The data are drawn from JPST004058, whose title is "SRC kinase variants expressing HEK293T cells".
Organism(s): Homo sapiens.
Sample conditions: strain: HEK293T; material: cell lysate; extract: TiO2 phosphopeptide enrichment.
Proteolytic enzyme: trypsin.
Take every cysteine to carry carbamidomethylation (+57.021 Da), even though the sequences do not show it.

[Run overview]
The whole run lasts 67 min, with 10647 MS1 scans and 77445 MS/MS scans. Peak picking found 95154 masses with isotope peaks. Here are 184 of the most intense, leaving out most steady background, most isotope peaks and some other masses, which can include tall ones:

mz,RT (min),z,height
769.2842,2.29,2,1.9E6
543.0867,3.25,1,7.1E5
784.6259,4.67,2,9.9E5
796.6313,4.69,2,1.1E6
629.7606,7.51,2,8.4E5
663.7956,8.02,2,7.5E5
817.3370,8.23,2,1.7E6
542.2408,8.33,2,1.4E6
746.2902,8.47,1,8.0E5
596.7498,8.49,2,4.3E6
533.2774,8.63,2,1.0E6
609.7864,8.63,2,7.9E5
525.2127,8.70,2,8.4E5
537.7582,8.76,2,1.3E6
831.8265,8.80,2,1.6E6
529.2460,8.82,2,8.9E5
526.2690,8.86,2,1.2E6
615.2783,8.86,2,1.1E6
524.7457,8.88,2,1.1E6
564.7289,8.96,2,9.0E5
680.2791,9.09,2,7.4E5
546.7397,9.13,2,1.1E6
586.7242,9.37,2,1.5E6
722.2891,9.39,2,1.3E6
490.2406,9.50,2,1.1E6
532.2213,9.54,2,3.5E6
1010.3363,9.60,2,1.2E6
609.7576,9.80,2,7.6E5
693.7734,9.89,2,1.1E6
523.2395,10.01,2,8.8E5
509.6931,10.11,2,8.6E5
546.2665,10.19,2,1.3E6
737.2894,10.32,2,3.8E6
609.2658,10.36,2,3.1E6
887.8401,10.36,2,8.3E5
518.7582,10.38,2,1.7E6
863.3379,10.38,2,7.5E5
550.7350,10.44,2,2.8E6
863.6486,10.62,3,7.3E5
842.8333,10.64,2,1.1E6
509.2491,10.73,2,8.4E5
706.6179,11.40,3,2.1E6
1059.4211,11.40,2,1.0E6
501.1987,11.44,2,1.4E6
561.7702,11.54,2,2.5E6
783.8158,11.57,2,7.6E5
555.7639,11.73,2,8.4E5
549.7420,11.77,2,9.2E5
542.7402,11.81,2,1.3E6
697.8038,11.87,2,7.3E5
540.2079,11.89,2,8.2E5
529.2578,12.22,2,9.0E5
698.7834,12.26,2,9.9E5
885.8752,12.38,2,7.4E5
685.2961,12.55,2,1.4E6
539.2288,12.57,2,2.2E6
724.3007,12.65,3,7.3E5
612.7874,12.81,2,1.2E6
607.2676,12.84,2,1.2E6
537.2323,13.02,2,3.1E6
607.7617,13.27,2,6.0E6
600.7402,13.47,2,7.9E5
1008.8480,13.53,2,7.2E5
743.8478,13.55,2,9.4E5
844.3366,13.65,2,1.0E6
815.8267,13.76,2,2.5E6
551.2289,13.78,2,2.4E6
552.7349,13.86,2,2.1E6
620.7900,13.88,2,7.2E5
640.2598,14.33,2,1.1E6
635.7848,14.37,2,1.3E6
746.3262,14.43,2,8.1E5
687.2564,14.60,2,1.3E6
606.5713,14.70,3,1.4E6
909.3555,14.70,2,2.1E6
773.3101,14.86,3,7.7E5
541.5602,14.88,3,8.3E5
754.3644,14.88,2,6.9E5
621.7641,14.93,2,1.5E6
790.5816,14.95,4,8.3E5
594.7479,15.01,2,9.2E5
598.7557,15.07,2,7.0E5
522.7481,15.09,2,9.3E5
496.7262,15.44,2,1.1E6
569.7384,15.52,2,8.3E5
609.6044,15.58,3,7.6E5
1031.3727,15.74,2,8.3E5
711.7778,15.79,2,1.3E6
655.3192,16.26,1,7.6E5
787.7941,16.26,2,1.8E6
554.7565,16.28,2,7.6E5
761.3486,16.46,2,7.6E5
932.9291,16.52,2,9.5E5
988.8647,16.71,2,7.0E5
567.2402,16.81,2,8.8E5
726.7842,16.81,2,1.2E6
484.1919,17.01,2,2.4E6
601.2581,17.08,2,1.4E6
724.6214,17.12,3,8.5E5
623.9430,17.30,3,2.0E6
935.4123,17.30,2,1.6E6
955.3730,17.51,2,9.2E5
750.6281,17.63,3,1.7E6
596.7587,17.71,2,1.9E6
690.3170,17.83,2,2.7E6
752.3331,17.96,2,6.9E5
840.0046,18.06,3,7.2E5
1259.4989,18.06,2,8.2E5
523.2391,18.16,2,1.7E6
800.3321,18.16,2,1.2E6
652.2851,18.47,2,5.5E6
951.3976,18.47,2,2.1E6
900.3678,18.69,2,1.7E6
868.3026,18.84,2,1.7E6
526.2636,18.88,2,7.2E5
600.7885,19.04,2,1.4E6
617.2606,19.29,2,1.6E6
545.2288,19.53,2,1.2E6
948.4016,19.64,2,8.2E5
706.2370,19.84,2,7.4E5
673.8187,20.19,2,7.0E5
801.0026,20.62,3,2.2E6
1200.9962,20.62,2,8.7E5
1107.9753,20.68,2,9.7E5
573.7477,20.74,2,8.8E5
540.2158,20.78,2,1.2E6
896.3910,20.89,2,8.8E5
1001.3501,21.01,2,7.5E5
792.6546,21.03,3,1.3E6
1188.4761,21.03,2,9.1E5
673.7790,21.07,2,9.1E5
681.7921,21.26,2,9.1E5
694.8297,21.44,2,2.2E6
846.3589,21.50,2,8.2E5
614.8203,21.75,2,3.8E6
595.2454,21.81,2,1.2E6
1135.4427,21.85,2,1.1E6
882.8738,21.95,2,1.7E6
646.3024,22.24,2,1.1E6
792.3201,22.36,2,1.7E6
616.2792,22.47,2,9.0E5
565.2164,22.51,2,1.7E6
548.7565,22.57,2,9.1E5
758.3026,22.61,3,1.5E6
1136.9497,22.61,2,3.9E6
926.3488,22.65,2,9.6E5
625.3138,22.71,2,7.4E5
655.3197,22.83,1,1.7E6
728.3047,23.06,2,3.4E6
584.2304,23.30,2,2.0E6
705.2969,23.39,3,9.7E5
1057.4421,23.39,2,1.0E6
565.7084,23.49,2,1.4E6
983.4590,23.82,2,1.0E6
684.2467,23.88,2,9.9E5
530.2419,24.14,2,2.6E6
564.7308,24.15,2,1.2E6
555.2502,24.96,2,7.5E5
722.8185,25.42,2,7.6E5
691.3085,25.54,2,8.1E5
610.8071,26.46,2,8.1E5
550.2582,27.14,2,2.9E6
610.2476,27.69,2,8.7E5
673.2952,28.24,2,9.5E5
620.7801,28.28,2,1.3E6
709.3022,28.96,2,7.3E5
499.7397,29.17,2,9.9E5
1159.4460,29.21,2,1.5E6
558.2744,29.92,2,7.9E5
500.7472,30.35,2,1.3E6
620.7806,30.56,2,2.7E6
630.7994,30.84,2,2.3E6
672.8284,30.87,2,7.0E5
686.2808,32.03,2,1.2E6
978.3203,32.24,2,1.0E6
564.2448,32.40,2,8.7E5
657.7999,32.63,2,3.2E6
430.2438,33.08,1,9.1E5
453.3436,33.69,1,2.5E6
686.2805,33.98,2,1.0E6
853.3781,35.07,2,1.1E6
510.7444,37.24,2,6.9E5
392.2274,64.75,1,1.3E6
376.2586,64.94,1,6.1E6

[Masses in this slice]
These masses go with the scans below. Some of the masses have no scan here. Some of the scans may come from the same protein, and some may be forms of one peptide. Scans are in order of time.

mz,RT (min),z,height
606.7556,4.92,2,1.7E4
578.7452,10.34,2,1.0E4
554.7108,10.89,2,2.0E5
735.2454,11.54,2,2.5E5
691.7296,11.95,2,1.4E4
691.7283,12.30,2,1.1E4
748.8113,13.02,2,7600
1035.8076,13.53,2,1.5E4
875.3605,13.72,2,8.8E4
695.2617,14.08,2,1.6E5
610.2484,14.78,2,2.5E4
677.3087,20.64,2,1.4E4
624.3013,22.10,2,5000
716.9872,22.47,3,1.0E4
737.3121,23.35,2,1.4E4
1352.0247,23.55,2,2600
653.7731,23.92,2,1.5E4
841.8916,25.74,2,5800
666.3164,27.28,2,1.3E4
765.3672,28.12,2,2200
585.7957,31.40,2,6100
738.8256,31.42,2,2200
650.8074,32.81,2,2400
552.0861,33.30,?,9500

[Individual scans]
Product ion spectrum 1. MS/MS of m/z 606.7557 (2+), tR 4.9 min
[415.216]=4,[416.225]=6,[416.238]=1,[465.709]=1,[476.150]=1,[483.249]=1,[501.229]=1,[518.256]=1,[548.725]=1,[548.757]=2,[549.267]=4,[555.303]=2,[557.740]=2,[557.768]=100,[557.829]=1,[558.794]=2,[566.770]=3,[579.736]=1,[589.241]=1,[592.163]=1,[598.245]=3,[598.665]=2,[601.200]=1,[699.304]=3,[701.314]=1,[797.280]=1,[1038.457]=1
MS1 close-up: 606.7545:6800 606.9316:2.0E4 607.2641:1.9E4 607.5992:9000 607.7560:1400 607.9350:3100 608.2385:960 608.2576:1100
Peptide: S(+79.97)ESQERPGSR (prob. 30%); SES(+79.97)QERPGSR (prob. 30%); other (prob. 40%)
The site of the modification is ambiguous.
Interpreted peaks for the leading candidate: 415.216 y7²⁺, 416.225 y4, 555.303 y5-NH3, 557.768 p-H3PO4²⁺, 598.245 p-NH3²⁺, 699.304 b6-H3PO4, 797.280 b6

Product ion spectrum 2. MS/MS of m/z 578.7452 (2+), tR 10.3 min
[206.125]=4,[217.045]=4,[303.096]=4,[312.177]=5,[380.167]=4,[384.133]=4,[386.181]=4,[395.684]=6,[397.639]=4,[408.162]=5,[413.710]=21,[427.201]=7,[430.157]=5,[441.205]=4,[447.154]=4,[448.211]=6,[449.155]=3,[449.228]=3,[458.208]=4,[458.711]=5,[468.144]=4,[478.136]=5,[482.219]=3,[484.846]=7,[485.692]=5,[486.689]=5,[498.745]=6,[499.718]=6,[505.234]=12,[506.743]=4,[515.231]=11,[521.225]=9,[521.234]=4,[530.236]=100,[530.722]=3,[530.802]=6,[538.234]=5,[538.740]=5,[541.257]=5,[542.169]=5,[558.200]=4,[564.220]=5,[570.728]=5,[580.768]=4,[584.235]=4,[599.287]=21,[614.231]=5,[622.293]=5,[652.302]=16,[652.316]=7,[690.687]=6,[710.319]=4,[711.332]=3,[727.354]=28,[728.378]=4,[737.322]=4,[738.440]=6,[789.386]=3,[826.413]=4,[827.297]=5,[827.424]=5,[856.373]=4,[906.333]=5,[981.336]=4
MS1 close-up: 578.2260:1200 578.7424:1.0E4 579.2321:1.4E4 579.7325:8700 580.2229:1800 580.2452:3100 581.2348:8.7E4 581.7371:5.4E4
Peptide: YS(+79.97)VQTADHR (prob. 65%); Y(+79.97)SVQTADHR (prob. 35%)
The site of the modification is ambiguous.
Interpreted peaks for the leading candidate: 312.177 y2, 413.710 y7²⁺, 427.201 y3, 558.200 b4, 599.287 y5, 710.319 y6-NH3, 727.354 y6, 826.413 y7, 827.297 b7-H2O

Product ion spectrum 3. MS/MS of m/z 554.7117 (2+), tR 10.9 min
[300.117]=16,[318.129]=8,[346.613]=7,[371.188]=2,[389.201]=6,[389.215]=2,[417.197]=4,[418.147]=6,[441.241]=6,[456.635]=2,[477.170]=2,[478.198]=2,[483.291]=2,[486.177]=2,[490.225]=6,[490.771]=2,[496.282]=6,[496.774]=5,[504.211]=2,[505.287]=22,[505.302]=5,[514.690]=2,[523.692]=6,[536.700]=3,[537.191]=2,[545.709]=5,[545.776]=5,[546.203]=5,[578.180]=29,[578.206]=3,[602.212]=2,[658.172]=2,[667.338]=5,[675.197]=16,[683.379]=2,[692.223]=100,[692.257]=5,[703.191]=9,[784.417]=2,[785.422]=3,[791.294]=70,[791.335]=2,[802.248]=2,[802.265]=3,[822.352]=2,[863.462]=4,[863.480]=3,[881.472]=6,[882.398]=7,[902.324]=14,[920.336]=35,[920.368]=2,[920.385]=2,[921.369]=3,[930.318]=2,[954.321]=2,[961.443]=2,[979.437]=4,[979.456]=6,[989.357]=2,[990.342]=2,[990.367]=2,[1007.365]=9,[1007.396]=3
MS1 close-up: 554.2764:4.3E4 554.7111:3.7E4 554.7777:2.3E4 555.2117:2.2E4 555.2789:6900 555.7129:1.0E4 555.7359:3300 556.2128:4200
Peptide: TSEVNCY(+79.97)R (prob. 99%)
Interpreted peaks: 300.117 b3-H2O, 318.129 b3, 346.613 y4²⁺, 389.201 a4, 417.197 b4, 418.147 y2, 545.709 p-H2O²⁺, 546.203 p-NH3²⁺, 578.180 y3, 675.197 y4-NH3, 692.223 y4, 791.294 y5, 902.324 y6-H2O, 920.336 y6, 989.357 y7-H2O, 990.342 y7-NH3, 990.367 y7-H2O isotope, 1007.365 y7

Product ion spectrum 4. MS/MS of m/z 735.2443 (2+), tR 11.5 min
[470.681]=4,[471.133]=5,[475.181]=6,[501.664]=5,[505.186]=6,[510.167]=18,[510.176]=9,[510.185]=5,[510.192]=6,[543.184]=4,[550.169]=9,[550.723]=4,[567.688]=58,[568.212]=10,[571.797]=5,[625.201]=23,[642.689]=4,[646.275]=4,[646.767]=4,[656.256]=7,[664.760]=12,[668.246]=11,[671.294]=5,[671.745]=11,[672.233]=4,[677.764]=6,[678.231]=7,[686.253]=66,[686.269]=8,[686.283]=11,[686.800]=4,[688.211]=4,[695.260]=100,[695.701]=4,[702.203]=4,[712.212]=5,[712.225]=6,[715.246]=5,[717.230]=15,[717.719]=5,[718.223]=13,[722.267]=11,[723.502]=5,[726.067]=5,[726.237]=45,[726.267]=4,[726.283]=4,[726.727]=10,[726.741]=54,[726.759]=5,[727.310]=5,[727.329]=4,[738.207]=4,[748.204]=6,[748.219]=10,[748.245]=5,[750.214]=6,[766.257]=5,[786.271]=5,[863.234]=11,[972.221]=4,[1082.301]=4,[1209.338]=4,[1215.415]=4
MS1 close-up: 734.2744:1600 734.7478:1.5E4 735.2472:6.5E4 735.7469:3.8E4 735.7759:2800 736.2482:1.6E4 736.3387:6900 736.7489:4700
Peptide: GYDDRDY(+79.97)Y(+79.97)SR (prob. 95%)
Interpreted peaks: 501.664 y6-NH3²⁺, 505.186 y3, 510.176 y6²⁺, 567.688 y7²⁺, 625.201 y8²⁺, 686.253 p-H3PO4²⁺, 722.267 b6, 726.237 p-H2O²⁺, 726.727 p-NH3²⁺, 748.204 y4, 863.234 y5

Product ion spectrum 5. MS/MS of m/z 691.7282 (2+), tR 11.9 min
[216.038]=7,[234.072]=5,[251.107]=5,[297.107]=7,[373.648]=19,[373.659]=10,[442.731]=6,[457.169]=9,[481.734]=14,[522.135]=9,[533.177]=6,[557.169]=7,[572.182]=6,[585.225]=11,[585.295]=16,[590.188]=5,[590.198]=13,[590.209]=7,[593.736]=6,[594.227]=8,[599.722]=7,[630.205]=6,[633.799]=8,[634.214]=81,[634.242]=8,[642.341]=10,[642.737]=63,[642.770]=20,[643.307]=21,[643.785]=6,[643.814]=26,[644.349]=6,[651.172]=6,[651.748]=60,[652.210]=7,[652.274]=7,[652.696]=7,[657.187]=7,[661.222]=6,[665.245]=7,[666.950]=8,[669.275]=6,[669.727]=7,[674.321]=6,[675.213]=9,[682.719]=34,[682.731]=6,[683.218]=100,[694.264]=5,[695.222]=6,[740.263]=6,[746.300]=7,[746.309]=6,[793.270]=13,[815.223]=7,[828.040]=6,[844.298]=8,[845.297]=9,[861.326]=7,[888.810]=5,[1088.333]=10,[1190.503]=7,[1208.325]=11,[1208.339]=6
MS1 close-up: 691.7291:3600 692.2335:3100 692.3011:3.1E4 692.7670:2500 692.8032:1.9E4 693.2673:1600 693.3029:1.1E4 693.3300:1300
Peptide: DY(+79.97)YDRGY(+79.97)DR (prob. 60%); DYY(+79.97)DRGY(+79.97)DR (prob. 35%)
The site of the modification is ambiguous.
Interpreted peaks for the leading candidate: 533.177 y3, 590.198 y4, 634.214 y8²⁺, 642.737 p-H3PO4²⁺, 682.719 p-H2O²⁺, 683.218 p-NH3²⁺, 746.300 y5, 844.298 y6-NH3, 845.297 y6-NH3 isotope, 861.326 y6, 1208.339 b8

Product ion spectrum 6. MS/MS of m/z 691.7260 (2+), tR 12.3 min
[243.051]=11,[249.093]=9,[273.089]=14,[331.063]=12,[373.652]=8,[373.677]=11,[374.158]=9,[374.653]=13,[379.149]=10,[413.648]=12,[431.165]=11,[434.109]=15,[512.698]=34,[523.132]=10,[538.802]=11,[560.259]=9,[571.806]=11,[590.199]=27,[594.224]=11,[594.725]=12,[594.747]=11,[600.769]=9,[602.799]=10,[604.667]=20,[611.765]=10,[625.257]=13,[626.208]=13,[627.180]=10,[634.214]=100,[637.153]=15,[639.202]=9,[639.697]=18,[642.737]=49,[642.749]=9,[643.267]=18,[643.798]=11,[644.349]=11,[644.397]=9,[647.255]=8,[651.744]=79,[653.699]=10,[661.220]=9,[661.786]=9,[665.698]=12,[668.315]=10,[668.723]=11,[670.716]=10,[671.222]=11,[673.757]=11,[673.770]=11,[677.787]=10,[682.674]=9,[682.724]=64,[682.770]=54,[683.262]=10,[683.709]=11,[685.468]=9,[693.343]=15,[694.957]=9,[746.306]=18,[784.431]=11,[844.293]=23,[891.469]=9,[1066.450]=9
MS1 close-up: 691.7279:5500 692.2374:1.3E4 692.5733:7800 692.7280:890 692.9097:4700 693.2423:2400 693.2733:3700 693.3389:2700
Peptide: DY(+79.97)YDRGY(+79.97)DR (prob. 90%); DYY(+79.97)DRGY(+79.97)DR (prob. 10%)
The site of the modification is ambiguous.
Interpreted peaks for the leading candidate: 331.063 a2, 373.652 y5²⁺, 431.165 y6²⁺, 512.698 y7²⁺, 590.199 y4, 604.667 b8²⁺, 634.214 y8²⁺, 637.153 b4, 642.737 p-H3PO4²⁺, 682.724 p-H2O²⁺, 746.306 y5, 844.293 y6-NH3

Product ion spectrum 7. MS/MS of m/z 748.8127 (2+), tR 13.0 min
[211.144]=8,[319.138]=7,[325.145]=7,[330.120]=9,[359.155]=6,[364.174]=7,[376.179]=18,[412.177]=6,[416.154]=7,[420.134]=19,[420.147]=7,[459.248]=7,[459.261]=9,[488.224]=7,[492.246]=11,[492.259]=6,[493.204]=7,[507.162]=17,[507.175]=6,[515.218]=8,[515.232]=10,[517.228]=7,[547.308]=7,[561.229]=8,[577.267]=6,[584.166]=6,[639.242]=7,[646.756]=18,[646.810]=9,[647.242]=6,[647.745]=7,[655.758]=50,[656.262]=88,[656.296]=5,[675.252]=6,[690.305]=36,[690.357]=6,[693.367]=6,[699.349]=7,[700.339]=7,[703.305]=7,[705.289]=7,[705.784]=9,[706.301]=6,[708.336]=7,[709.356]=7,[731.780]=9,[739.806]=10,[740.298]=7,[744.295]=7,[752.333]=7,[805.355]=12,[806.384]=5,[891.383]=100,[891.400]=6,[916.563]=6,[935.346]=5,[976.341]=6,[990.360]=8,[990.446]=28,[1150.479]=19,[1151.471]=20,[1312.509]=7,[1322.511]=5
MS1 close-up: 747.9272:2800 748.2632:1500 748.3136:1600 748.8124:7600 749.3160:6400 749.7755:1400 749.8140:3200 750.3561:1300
Peptide: SVCCVSNNAEDNK (prob. 99%)
Interpreted peaks: 319.138 a3, 359.155 y3-NH3, 376.179 y3, 420.134 int. VCC, 507.175 b4, 646.756 y11-H2O²⁺, 647.242 y11-NH3²⁺, 647.745 y11-NH3²⁺ isotope, 655.758 y11²⁺, 675.252 b6-H2O, 690.305 y6, 705.289 y12²⁺, 705.784 y12²⁺ isotope, 739.806 p-H2O²⁺, 740.298 p-NH3²⁺, 891.383 y8, 990.446 y9, 1150.479 y10

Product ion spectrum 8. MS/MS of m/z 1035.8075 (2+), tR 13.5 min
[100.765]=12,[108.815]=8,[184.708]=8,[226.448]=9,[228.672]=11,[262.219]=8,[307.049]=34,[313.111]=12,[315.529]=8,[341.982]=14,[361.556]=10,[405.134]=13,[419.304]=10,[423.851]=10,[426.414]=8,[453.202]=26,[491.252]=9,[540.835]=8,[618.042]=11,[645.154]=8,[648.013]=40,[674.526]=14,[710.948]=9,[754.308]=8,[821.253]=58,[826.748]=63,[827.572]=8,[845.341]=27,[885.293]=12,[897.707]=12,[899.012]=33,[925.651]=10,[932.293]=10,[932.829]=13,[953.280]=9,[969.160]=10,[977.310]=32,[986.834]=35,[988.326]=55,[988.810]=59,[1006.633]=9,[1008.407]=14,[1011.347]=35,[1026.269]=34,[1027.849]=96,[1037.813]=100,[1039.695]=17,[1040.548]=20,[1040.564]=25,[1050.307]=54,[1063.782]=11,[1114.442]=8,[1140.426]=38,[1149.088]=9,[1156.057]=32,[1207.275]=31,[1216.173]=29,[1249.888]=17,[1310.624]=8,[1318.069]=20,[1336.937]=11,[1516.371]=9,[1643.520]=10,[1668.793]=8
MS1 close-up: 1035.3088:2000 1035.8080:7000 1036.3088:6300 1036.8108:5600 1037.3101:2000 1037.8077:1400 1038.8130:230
Peptide: none found

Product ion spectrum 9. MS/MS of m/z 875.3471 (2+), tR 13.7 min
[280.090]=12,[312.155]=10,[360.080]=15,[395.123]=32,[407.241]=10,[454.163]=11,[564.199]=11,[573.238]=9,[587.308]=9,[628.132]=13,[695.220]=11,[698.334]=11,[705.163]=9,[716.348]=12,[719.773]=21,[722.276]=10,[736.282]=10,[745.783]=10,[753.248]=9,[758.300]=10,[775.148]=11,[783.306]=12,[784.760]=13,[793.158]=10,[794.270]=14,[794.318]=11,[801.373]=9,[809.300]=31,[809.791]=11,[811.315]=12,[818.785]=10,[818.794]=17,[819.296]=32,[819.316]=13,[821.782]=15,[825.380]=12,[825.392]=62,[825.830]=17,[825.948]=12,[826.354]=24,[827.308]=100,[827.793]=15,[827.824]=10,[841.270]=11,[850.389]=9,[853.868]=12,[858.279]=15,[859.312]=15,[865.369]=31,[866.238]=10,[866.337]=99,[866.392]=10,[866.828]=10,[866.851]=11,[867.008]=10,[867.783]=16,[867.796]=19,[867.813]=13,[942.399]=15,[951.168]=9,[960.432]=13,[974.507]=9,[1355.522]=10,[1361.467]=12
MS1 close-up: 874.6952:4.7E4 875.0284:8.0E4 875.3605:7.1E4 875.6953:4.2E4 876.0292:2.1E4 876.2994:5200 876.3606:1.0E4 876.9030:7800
Peptide: EHQGY(+79.97)SSESSICASK (prob. 55%); other (prob. 45%)
Interpreted peaks: 695.220 b5, 826.354 p-H3PO4²⁺, 866.337 p-H2O²⁺, 866.828 p-NH3²⁺, 1355.522 y12

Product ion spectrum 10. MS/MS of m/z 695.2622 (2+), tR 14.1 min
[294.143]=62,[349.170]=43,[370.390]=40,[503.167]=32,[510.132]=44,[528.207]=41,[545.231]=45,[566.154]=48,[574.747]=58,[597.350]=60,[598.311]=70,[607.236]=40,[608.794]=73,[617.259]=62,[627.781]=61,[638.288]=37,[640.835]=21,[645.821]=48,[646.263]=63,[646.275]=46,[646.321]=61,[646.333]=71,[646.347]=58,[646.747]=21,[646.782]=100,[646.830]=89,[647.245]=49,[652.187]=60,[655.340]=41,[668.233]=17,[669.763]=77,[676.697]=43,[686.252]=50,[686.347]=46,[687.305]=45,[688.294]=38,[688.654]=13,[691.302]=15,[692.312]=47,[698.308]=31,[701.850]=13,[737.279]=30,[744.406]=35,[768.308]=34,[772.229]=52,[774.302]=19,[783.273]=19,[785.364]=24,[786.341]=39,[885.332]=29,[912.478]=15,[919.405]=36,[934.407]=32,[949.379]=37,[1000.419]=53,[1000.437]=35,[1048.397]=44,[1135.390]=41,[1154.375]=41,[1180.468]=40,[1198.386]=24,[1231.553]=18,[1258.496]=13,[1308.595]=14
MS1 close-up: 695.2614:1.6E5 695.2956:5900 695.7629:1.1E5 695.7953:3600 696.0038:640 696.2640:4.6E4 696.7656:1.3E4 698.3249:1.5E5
Peptide: GYDDRDYY(+79.97)SR (prob. 65%); GYDDRDYYS(+79.97)R (prob. 20%); other (prob. 15%)
The site of the modification is ambiguous.
Interpreted peaks for the leading candidate: 607.236 b5, 646.275 p-H3PO4²⁺, 668.233 y4, 686.252 p-H2O²⁺, 783.273 y5, 885.332 b7, 1198.386 b9-NH3

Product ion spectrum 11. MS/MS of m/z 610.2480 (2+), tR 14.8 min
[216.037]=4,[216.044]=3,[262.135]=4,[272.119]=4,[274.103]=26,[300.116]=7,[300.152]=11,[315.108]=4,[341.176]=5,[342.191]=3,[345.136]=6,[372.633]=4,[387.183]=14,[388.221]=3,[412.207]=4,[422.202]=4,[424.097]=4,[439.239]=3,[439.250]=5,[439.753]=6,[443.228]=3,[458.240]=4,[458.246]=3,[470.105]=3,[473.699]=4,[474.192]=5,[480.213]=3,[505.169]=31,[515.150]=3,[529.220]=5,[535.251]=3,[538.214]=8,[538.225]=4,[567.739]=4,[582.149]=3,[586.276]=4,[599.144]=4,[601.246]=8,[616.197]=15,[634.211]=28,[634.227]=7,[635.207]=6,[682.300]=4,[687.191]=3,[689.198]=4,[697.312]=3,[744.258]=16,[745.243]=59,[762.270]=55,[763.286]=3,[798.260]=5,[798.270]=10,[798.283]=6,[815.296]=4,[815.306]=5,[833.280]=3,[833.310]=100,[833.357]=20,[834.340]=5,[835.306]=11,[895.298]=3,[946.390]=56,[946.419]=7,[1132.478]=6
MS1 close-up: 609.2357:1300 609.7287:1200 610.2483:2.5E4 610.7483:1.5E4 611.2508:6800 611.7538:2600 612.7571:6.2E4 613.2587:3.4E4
Peptide: SGELAQEY(+79.97)DK (prob. 99%)
Interpreted peaks: 216.044 immonium Y(ph), 262.135 y2, 274.103 b3, 372.633 y5-H2O²⁺, 387.183 b4, 473.699 y7²⁺, 505.169 y3, 529.220 y8-H2O²⁺, 538.225 y8²⁺, 586.276 b6, 601.246 p-H2O²⁺, 616.197 y4-H2O, 634.211 y4, 697.312 b7-H2O, 744.258 y5-H2O, 745.243 y5-NH3, 762.270 y5, 815.296 y6-H2O, 833.310 y6, 946.390 y7

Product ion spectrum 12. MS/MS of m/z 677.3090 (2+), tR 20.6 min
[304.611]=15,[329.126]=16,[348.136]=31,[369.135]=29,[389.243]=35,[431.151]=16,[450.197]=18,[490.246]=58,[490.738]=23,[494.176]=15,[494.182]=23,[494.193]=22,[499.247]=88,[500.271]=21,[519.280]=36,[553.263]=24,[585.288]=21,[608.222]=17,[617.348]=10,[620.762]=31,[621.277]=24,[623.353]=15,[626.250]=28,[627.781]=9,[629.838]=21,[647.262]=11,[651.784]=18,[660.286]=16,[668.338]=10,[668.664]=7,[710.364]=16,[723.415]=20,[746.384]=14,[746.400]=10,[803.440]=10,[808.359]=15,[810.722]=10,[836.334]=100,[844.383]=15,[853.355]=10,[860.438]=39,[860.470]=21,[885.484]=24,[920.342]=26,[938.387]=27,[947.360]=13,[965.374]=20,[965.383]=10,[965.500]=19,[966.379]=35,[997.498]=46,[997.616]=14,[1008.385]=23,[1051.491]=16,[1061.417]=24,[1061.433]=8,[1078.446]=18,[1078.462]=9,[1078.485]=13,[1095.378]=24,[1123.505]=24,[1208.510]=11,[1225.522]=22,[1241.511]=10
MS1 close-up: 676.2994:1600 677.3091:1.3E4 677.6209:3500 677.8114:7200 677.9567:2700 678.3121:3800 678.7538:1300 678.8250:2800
Peptide: LY(+79.97)HNEVEIEK (prob. 99%)
Interpreted peaks: 329.126 a2, 369.135 b5²⁺, 389.243 y3, 490.246 y8-H2O²⁺, 490.738 y8-NH3²⁺, 494.182 b3, 499.247 y8²⁺, 500.271 y4-H2O, 608.222 b4, 617.348 y5, 620.762 y9²⁺, 746.400 y6, 836.334 b6, 860.438 y7, 947.360 b7-H2O, 965.374 b7, 997.498 y8, 1061.433 b8-NH3, 1078.462 b8

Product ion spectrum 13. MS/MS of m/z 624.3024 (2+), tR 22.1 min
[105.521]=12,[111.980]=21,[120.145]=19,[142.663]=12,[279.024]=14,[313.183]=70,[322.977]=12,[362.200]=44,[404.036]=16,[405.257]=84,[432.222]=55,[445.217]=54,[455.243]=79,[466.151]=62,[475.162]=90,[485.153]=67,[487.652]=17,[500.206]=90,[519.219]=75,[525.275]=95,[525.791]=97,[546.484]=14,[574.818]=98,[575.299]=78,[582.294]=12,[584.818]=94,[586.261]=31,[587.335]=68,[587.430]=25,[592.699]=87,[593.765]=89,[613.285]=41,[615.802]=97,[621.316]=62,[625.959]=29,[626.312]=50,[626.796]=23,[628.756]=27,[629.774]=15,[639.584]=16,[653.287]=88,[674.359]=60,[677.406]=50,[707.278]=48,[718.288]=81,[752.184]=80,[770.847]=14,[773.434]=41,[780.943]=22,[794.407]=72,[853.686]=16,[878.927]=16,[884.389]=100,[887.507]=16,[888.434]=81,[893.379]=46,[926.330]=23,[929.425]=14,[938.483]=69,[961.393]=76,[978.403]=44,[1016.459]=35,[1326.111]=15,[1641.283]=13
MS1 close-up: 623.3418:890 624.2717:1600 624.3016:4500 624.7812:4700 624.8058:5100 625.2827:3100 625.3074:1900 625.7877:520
Peptide: RLYPGSVY(+79.97)GR (prob. 95%)
Interpreted peaks: 405.257 a3, 475.162 y3, 587.335 b5, 674.359 b6, 718.288 y6, 773.434 b7, 978.403 y8, 1016.459 b8

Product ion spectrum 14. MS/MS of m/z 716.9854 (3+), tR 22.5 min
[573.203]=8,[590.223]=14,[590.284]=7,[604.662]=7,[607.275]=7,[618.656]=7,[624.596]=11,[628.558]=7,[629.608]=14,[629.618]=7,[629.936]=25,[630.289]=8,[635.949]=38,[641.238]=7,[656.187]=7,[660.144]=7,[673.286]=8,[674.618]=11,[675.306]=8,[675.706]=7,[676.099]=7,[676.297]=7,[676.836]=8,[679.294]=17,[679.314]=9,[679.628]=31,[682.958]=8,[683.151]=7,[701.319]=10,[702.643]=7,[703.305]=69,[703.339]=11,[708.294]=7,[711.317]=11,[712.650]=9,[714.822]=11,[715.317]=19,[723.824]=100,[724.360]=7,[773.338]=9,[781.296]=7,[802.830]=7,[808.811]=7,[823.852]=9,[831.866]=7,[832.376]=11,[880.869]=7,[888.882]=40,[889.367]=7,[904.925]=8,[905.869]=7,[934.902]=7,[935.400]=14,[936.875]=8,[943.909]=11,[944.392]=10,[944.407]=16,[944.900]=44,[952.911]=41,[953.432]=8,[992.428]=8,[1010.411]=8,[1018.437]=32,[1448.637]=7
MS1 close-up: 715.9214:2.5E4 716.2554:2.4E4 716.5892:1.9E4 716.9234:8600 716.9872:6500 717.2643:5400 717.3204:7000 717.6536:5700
Peptide: IMQNTDPHSQEY(+79.97)VEHLK (prob. 90%)
Interpreted peaks: 675.306 y10²⁺, 679.294 y16³⁺, 679.628 y16³⁺ isotope, 703.305 b6, 711.317 p-NH3³⁺, 714.822 y11-H2O²⁺, 715.317 y11-NH3²⁺, 723.824 y11²⁺, 831.866 y13²⁺, 888.882 y14²⁺, 936.875 b15-NH3²⁺, 943.909 y15-H2O²⁺, 944.392 y15-NH3²⁺, 944.407 y15-H2O²⁺ isotope, 952.911 y15²⁺, 1018.437 y16²⁺

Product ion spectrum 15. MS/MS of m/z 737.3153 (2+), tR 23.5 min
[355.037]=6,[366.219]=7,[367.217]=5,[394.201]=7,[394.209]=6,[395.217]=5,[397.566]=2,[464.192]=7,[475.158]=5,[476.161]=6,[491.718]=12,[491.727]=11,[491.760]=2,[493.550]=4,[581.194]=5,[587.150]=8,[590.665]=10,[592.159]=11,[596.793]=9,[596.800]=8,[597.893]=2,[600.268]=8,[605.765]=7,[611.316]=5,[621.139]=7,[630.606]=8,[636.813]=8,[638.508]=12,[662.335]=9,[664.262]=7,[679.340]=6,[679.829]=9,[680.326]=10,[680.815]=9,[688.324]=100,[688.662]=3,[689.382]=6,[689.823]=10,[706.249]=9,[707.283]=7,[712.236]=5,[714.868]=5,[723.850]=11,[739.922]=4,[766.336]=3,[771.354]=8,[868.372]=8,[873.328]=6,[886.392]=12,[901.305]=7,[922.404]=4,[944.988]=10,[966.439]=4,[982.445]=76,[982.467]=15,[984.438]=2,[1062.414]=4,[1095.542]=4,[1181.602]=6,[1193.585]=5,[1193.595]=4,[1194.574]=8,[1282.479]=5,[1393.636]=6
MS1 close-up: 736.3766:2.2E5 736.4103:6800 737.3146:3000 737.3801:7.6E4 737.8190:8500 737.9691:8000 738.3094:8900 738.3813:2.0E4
Peptide: NS(+79.97)PLPNCTYATR (prob. 90%)
Interpreted peaks: 394.209 b4-H3PO4, 475.158 b4-NH3, 491.727 y8²⁺, 596.793 y10²⁺, 611.316 y5, 688.324 p-H3PO4²⁺, 707.283 int. PNCTYA, 771.354 y6, 868.372 y7-NH3, 982.445 y8, 1095.542 y9, 1282.479 b11-NH3

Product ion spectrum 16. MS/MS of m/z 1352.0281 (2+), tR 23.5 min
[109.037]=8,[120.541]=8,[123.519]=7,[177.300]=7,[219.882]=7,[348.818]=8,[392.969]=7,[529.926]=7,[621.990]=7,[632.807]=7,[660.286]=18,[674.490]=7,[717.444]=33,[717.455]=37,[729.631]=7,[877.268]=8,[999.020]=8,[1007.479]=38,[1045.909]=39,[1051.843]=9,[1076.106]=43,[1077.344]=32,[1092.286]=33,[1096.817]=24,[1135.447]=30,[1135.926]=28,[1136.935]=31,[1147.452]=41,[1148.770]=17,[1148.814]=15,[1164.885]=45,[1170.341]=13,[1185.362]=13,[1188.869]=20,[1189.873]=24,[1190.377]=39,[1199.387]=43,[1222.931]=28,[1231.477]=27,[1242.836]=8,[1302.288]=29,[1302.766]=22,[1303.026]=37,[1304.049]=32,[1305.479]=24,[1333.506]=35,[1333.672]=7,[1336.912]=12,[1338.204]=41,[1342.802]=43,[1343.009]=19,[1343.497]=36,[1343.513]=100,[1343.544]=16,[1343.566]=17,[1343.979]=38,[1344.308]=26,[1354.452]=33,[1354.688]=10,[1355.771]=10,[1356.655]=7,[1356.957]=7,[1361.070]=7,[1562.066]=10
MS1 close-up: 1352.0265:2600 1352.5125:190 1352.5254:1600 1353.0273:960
Peptide: no confident match

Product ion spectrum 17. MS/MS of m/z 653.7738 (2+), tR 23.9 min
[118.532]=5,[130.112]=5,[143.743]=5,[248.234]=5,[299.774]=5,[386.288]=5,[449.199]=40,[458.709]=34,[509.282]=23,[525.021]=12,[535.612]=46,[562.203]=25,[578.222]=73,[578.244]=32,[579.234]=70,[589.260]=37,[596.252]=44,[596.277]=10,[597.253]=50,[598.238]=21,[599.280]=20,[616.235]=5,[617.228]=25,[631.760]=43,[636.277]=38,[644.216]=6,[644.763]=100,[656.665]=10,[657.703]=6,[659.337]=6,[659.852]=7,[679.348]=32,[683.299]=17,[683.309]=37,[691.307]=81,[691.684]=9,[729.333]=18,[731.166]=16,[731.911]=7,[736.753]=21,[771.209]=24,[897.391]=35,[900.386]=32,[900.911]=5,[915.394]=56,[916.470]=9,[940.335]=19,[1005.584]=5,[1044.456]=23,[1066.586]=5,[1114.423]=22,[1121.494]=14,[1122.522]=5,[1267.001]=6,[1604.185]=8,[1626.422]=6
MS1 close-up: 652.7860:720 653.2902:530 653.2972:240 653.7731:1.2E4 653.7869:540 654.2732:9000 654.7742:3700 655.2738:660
Peptide: DFESHITSY(+79.97)K (prob. 98%)
Interpreted peaks: 449.199 y7-H2O²⁺, 578.222 y4, 596.252 y9²⁺, 616.235 b5, 644.763 p-H2O²⁺, 691.307 y5, 729.333 b6, 897.391 y7-H2O, 915.394 y7, 1044.456 y8

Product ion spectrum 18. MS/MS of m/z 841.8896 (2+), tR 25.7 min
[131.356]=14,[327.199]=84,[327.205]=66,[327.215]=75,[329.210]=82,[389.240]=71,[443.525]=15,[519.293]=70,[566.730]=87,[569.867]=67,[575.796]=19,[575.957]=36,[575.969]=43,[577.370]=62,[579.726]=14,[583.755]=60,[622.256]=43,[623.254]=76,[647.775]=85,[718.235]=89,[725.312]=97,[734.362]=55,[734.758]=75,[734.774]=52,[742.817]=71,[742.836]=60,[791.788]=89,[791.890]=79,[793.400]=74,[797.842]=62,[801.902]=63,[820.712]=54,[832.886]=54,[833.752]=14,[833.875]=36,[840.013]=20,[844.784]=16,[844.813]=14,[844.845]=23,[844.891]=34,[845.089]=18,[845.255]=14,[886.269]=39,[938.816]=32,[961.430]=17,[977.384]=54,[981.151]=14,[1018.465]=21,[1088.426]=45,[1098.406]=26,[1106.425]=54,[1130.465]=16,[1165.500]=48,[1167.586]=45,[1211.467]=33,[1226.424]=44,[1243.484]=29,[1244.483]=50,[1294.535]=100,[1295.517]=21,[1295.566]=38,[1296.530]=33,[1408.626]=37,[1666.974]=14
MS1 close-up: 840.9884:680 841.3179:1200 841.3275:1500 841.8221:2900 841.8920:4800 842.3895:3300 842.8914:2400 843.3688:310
Peptide: VVQLHEY(+79.97)SEELEK (prob. 99%)
Interpreted peaks: 327.205 b3, 389.240 y3, 622.256 y9²⁺, 647.775 b10²⁺, 734.362 y6, 742.817 y11²⁺, 832.886 p-H2O²⁺, 977.384 y7, 1088.426 y8-H2O, 1106.425 y8, 1165.500 b9, 1243.484 y9, 1294.535 b10

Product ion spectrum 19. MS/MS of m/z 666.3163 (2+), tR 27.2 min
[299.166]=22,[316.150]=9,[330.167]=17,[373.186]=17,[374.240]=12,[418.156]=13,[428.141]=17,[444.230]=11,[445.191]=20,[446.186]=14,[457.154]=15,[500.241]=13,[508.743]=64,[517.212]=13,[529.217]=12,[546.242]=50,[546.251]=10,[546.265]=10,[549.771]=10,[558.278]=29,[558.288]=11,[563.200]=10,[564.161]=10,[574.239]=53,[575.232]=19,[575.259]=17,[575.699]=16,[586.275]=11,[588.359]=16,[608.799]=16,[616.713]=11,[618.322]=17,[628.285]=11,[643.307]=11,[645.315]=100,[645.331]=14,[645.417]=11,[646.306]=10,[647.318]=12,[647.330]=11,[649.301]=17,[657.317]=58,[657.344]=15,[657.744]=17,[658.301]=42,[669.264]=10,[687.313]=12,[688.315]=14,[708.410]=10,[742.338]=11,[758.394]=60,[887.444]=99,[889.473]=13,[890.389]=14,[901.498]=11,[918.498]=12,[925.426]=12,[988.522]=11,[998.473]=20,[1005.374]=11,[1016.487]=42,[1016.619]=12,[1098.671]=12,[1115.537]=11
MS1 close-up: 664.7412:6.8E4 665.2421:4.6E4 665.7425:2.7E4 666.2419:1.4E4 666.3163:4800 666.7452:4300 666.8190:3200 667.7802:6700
Peptide: DTVEEIVY(+79.97)RK (prob. 99%)
Interpreted peaks: 316.150 b3, 330.167 int. TVE, 444.230 y6²⁺, 445.191 b4, 508.743 y7²⁺, 529.217 y3-NH3, 546.242 y3, 549.771 y8-NH3²⁺, 558.278 y8²⁺, 574.239 b5, 608.799 y9²⁺, 628.285 y4-NH3, 645.315 y4, 657.317 p-H2O²⁺, 687.313 b6, 758.394 y5, 887.444 y6, 998.473 y7-H2O, 1016.487 y7, 1115.537 y8

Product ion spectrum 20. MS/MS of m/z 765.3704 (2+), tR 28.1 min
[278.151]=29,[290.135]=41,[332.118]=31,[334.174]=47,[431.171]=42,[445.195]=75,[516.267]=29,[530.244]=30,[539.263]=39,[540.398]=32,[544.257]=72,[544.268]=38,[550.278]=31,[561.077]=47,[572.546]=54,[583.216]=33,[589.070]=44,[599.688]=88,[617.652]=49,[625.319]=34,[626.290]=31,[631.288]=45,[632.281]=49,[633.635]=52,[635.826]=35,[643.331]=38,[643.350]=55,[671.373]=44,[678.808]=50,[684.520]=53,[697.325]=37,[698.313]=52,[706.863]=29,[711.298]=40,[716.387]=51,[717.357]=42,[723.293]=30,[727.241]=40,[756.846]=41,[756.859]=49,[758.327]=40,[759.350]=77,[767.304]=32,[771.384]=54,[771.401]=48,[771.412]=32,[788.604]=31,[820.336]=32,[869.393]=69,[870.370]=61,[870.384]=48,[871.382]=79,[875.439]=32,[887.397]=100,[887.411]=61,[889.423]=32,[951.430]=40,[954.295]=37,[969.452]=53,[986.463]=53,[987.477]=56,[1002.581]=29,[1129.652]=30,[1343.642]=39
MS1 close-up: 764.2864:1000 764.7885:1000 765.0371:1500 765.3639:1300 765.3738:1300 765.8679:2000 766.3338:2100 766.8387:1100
Peptide: VSDELVQQY(+79.97)QIK (prob. 99%)
Interpreted peaks: 431.171 b4, 516.267 a5, 544.257 b5, 550.278 y8²⁺, 625.319 b6-H2O, 631.288 y4, 643.331 b6, 716.387 p-H3PO4²⁺, 756.859 p-NH3²⁺, 759.350 y5, 771.384 b7, 870.370 y6-NH3, 887.397 y6, 969.452 y7-NH3, 986.463 y7, 1343.642 y10

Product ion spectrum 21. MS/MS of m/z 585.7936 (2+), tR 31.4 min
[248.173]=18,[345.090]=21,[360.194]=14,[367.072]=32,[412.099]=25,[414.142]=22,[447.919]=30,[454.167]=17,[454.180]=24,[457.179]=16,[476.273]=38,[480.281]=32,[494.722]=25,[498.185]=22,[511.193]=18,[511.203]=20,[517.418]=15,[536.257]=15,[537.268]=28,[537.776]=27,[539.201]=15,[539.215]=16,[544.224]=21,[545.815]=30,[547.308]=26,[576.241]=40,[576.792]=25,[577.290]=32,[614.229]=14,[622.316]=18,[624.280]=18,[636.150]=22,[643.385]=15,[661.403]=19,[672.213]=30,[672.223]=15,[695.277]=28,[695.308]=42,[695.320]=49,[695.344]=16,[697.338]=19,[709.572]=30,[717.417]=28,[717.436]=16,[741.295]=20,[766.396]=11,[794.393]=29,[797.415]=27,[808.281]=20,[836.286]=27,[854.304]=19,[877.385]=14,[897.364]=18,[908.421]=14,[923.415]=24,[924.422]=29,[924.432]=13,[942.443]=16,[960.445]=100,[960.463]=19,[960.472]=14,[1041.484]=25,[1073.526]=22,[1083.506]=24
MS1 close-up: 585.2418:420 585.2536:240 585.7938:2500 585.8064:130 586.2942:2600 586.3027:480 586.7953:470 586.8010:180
Peptide: PIY(+79.97)GLAVETK (prob. 90%)
Interpreted peaks: 414.142 int. IY(+79.97)G, 454.167 b3, 476.273 y4, 511.193 b4, 537.268 y9²⁺, 547.308 y5, 576.792 p-H2O²⁺, 577.290 p-NH3²⁺, 624.280 b5, 695.320 b6, 717.417 y7, 794.393 b7, 923.415 b8, 942.443 y8-H2O, 960.445 y8, 1073.526 y9

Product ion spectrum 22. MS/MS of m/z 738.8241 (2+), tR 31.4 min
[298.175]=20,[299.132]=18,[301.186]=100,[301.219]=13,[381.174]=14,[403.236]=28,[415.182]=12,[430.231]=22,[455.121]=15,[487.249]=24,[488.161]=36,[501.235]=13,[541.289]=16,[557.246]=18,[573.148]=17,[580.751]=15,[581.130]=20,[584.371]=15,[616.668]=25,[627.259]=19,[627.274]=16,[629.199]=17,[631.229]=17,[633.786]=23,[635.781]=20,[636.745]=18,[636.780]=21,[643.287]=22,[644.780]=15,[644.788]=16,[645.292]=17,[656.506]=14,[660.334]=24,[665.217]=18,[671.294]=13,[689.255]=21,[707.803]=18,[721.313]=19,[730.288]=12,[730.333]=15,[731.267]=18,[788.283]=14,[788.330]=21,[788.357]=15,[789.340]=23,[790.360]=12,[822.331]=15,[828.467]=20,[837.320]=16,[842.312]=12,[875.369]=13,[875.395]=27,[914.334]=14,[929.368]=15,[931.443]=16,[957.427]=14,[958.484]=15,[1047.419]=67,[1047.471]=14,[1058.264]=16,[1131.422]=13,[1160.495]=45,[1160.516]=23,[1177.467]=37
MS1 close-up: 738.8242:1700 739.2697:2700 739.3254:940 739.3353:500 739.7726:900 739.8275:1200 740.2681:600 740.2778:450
Peptide: TSQLGDSPFY(+79.97)PGK (prob. 98%)
Interpreted peaks: 299.132 b3-H2O, 301.186 y3, 430.231 b4, 487.249 b5, 580.751 y10²⁺, 635.781 y11-H2O²⁺, 644.788 y11²⁺, 645.292 y11²⁺ isotope, 671.294 b7-H2O, 788.330 y6, 875.369 y7, 1047.419 y9, 1160.495 y10

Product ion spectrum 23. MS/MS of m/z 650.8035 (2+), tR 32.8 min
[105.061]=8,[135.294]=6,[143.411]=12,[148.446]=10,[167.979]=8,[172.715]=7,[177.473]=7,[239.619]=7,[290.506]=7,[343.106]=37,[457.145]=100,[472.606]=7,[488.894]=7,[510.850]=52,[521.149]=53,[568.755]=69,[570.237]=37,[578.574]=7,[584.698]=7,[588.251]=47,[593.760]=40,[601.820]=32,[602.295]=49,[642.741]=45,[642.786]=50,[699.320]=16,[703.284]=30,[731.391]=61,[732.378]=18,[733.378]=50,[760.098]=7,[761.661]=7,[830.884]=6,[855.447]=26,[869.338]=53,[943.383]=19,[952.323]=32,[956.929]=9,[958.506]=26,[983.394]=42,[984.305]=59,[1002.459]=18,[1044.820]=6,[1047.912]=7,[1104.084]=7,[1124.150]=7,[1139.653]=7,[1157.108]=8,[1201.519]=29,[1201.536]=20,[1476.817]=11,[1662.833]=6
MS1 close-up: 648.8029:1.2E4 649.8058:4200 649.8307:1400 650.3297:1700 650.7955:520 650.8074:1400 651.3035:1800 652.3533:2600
Peptide: VY(+79.97)NIEFNPPK (prob. 90%)
Interpreted peaks: 343.106 b2, 457.145 b3, 570.237 b4, 601.820 p-H3PO4²⁺, 958.506 y8, 1201.536 y9

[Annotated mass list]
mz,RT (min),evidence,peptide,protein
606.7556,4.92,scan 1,S(+79.97)ESQERPGSR (only a guess),"LARP1B, if the peptide is right"
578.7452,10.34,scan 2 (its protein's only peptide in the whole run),YS(+79.97)VQTADHR (site uncertain),FSCN1 (rests on one peptide)
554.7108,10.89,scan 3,TSEVNCY(+79.97)R,CNBP
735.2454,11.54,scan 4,GYDDRDY(+79.97)Y(+79.97)SR,TRA2B
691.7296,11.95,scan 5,DY(+79.97)YDRGY(+79.97)DR (site uncertain),TRA2B
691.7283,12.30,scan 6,DY(+79.97)YDRGY(+79.97)DR (site uncertain),TRA2B
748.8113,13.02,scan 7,SVCCVSNNAEDNK,NUP153
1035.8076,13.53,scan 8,unassigned,-
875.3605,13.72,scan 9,EHQGY(+79.97)SSESSICASK (uncertain),"RLF, if the peptide is right"
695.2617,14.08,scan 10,GYDDRDYY(+79.97)SR (site uncertain),TRA2B
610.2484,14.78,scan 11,SGELAQEY(+79.97)DK,SMC1A
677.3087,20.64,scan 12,LY(+79.97)HNEVEIEK,SMC1A
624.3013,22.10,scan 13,RLYPGSVY(+79.97)GR,SMC1A
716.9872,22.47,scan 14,IMQNTDPHSQEY(+79.97)VEHLK,EIF3CL (or a close relative)
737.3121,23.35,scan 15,NS(+79.97)PLPNCTYATR,TJAP1
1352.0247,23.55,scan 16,unassigned,-
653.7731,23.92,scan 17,DFESHITSY(+79.97)K,EIF3CL (or a close relative)
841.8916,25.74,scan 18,VVQLHEY(+79.97)SEELEK,SMC1A
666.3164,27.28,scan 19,DTVEEIVY(+79.97)RK,CHD1L
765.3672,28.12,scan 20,VSDELVQQY(+79.97)QIK,MED13
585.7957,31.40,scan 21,PIY(+79.97)GLAVETK,-
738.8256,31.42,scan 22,TSQLGDSPFY(+79.97)PGK,NUP153
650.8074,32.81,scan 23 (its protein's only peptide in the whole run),VY(+79.97)NIEFNPPK,AK3 (rests on one peptide)
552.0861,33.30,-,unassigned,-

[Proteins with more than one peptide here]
- Scans 4, 5, 6 and 10: 2 peptides of Transformer-2 protein homolog beta (TRA2B, P62995). These scans cover residues 220-238 of its 288 residues.
- Scans 7 and 22: 2 peptides of Nuclear pore complex protein Nup153 (NUP153, P49790). These scans cover residues 251-263 and 800-812 of its 1475 residues.
- Scans 11, 12, 13 and 18: 4 peptides of Structural maintenance of chromosomes protein 1A (SMC1A, Q14683). These scans cover residues 111-123, 161-170, 228-237 and 509-518 of its 1233 residues.
- Scans 14 and 17: 2 peptides of Eukaryotic translation initiation factor 3 subunit C-like protein (EIF3CL, B5ME19). These scans cover residues 151-160 and 459-475 of its 914 residues. Each could also come from a close relative.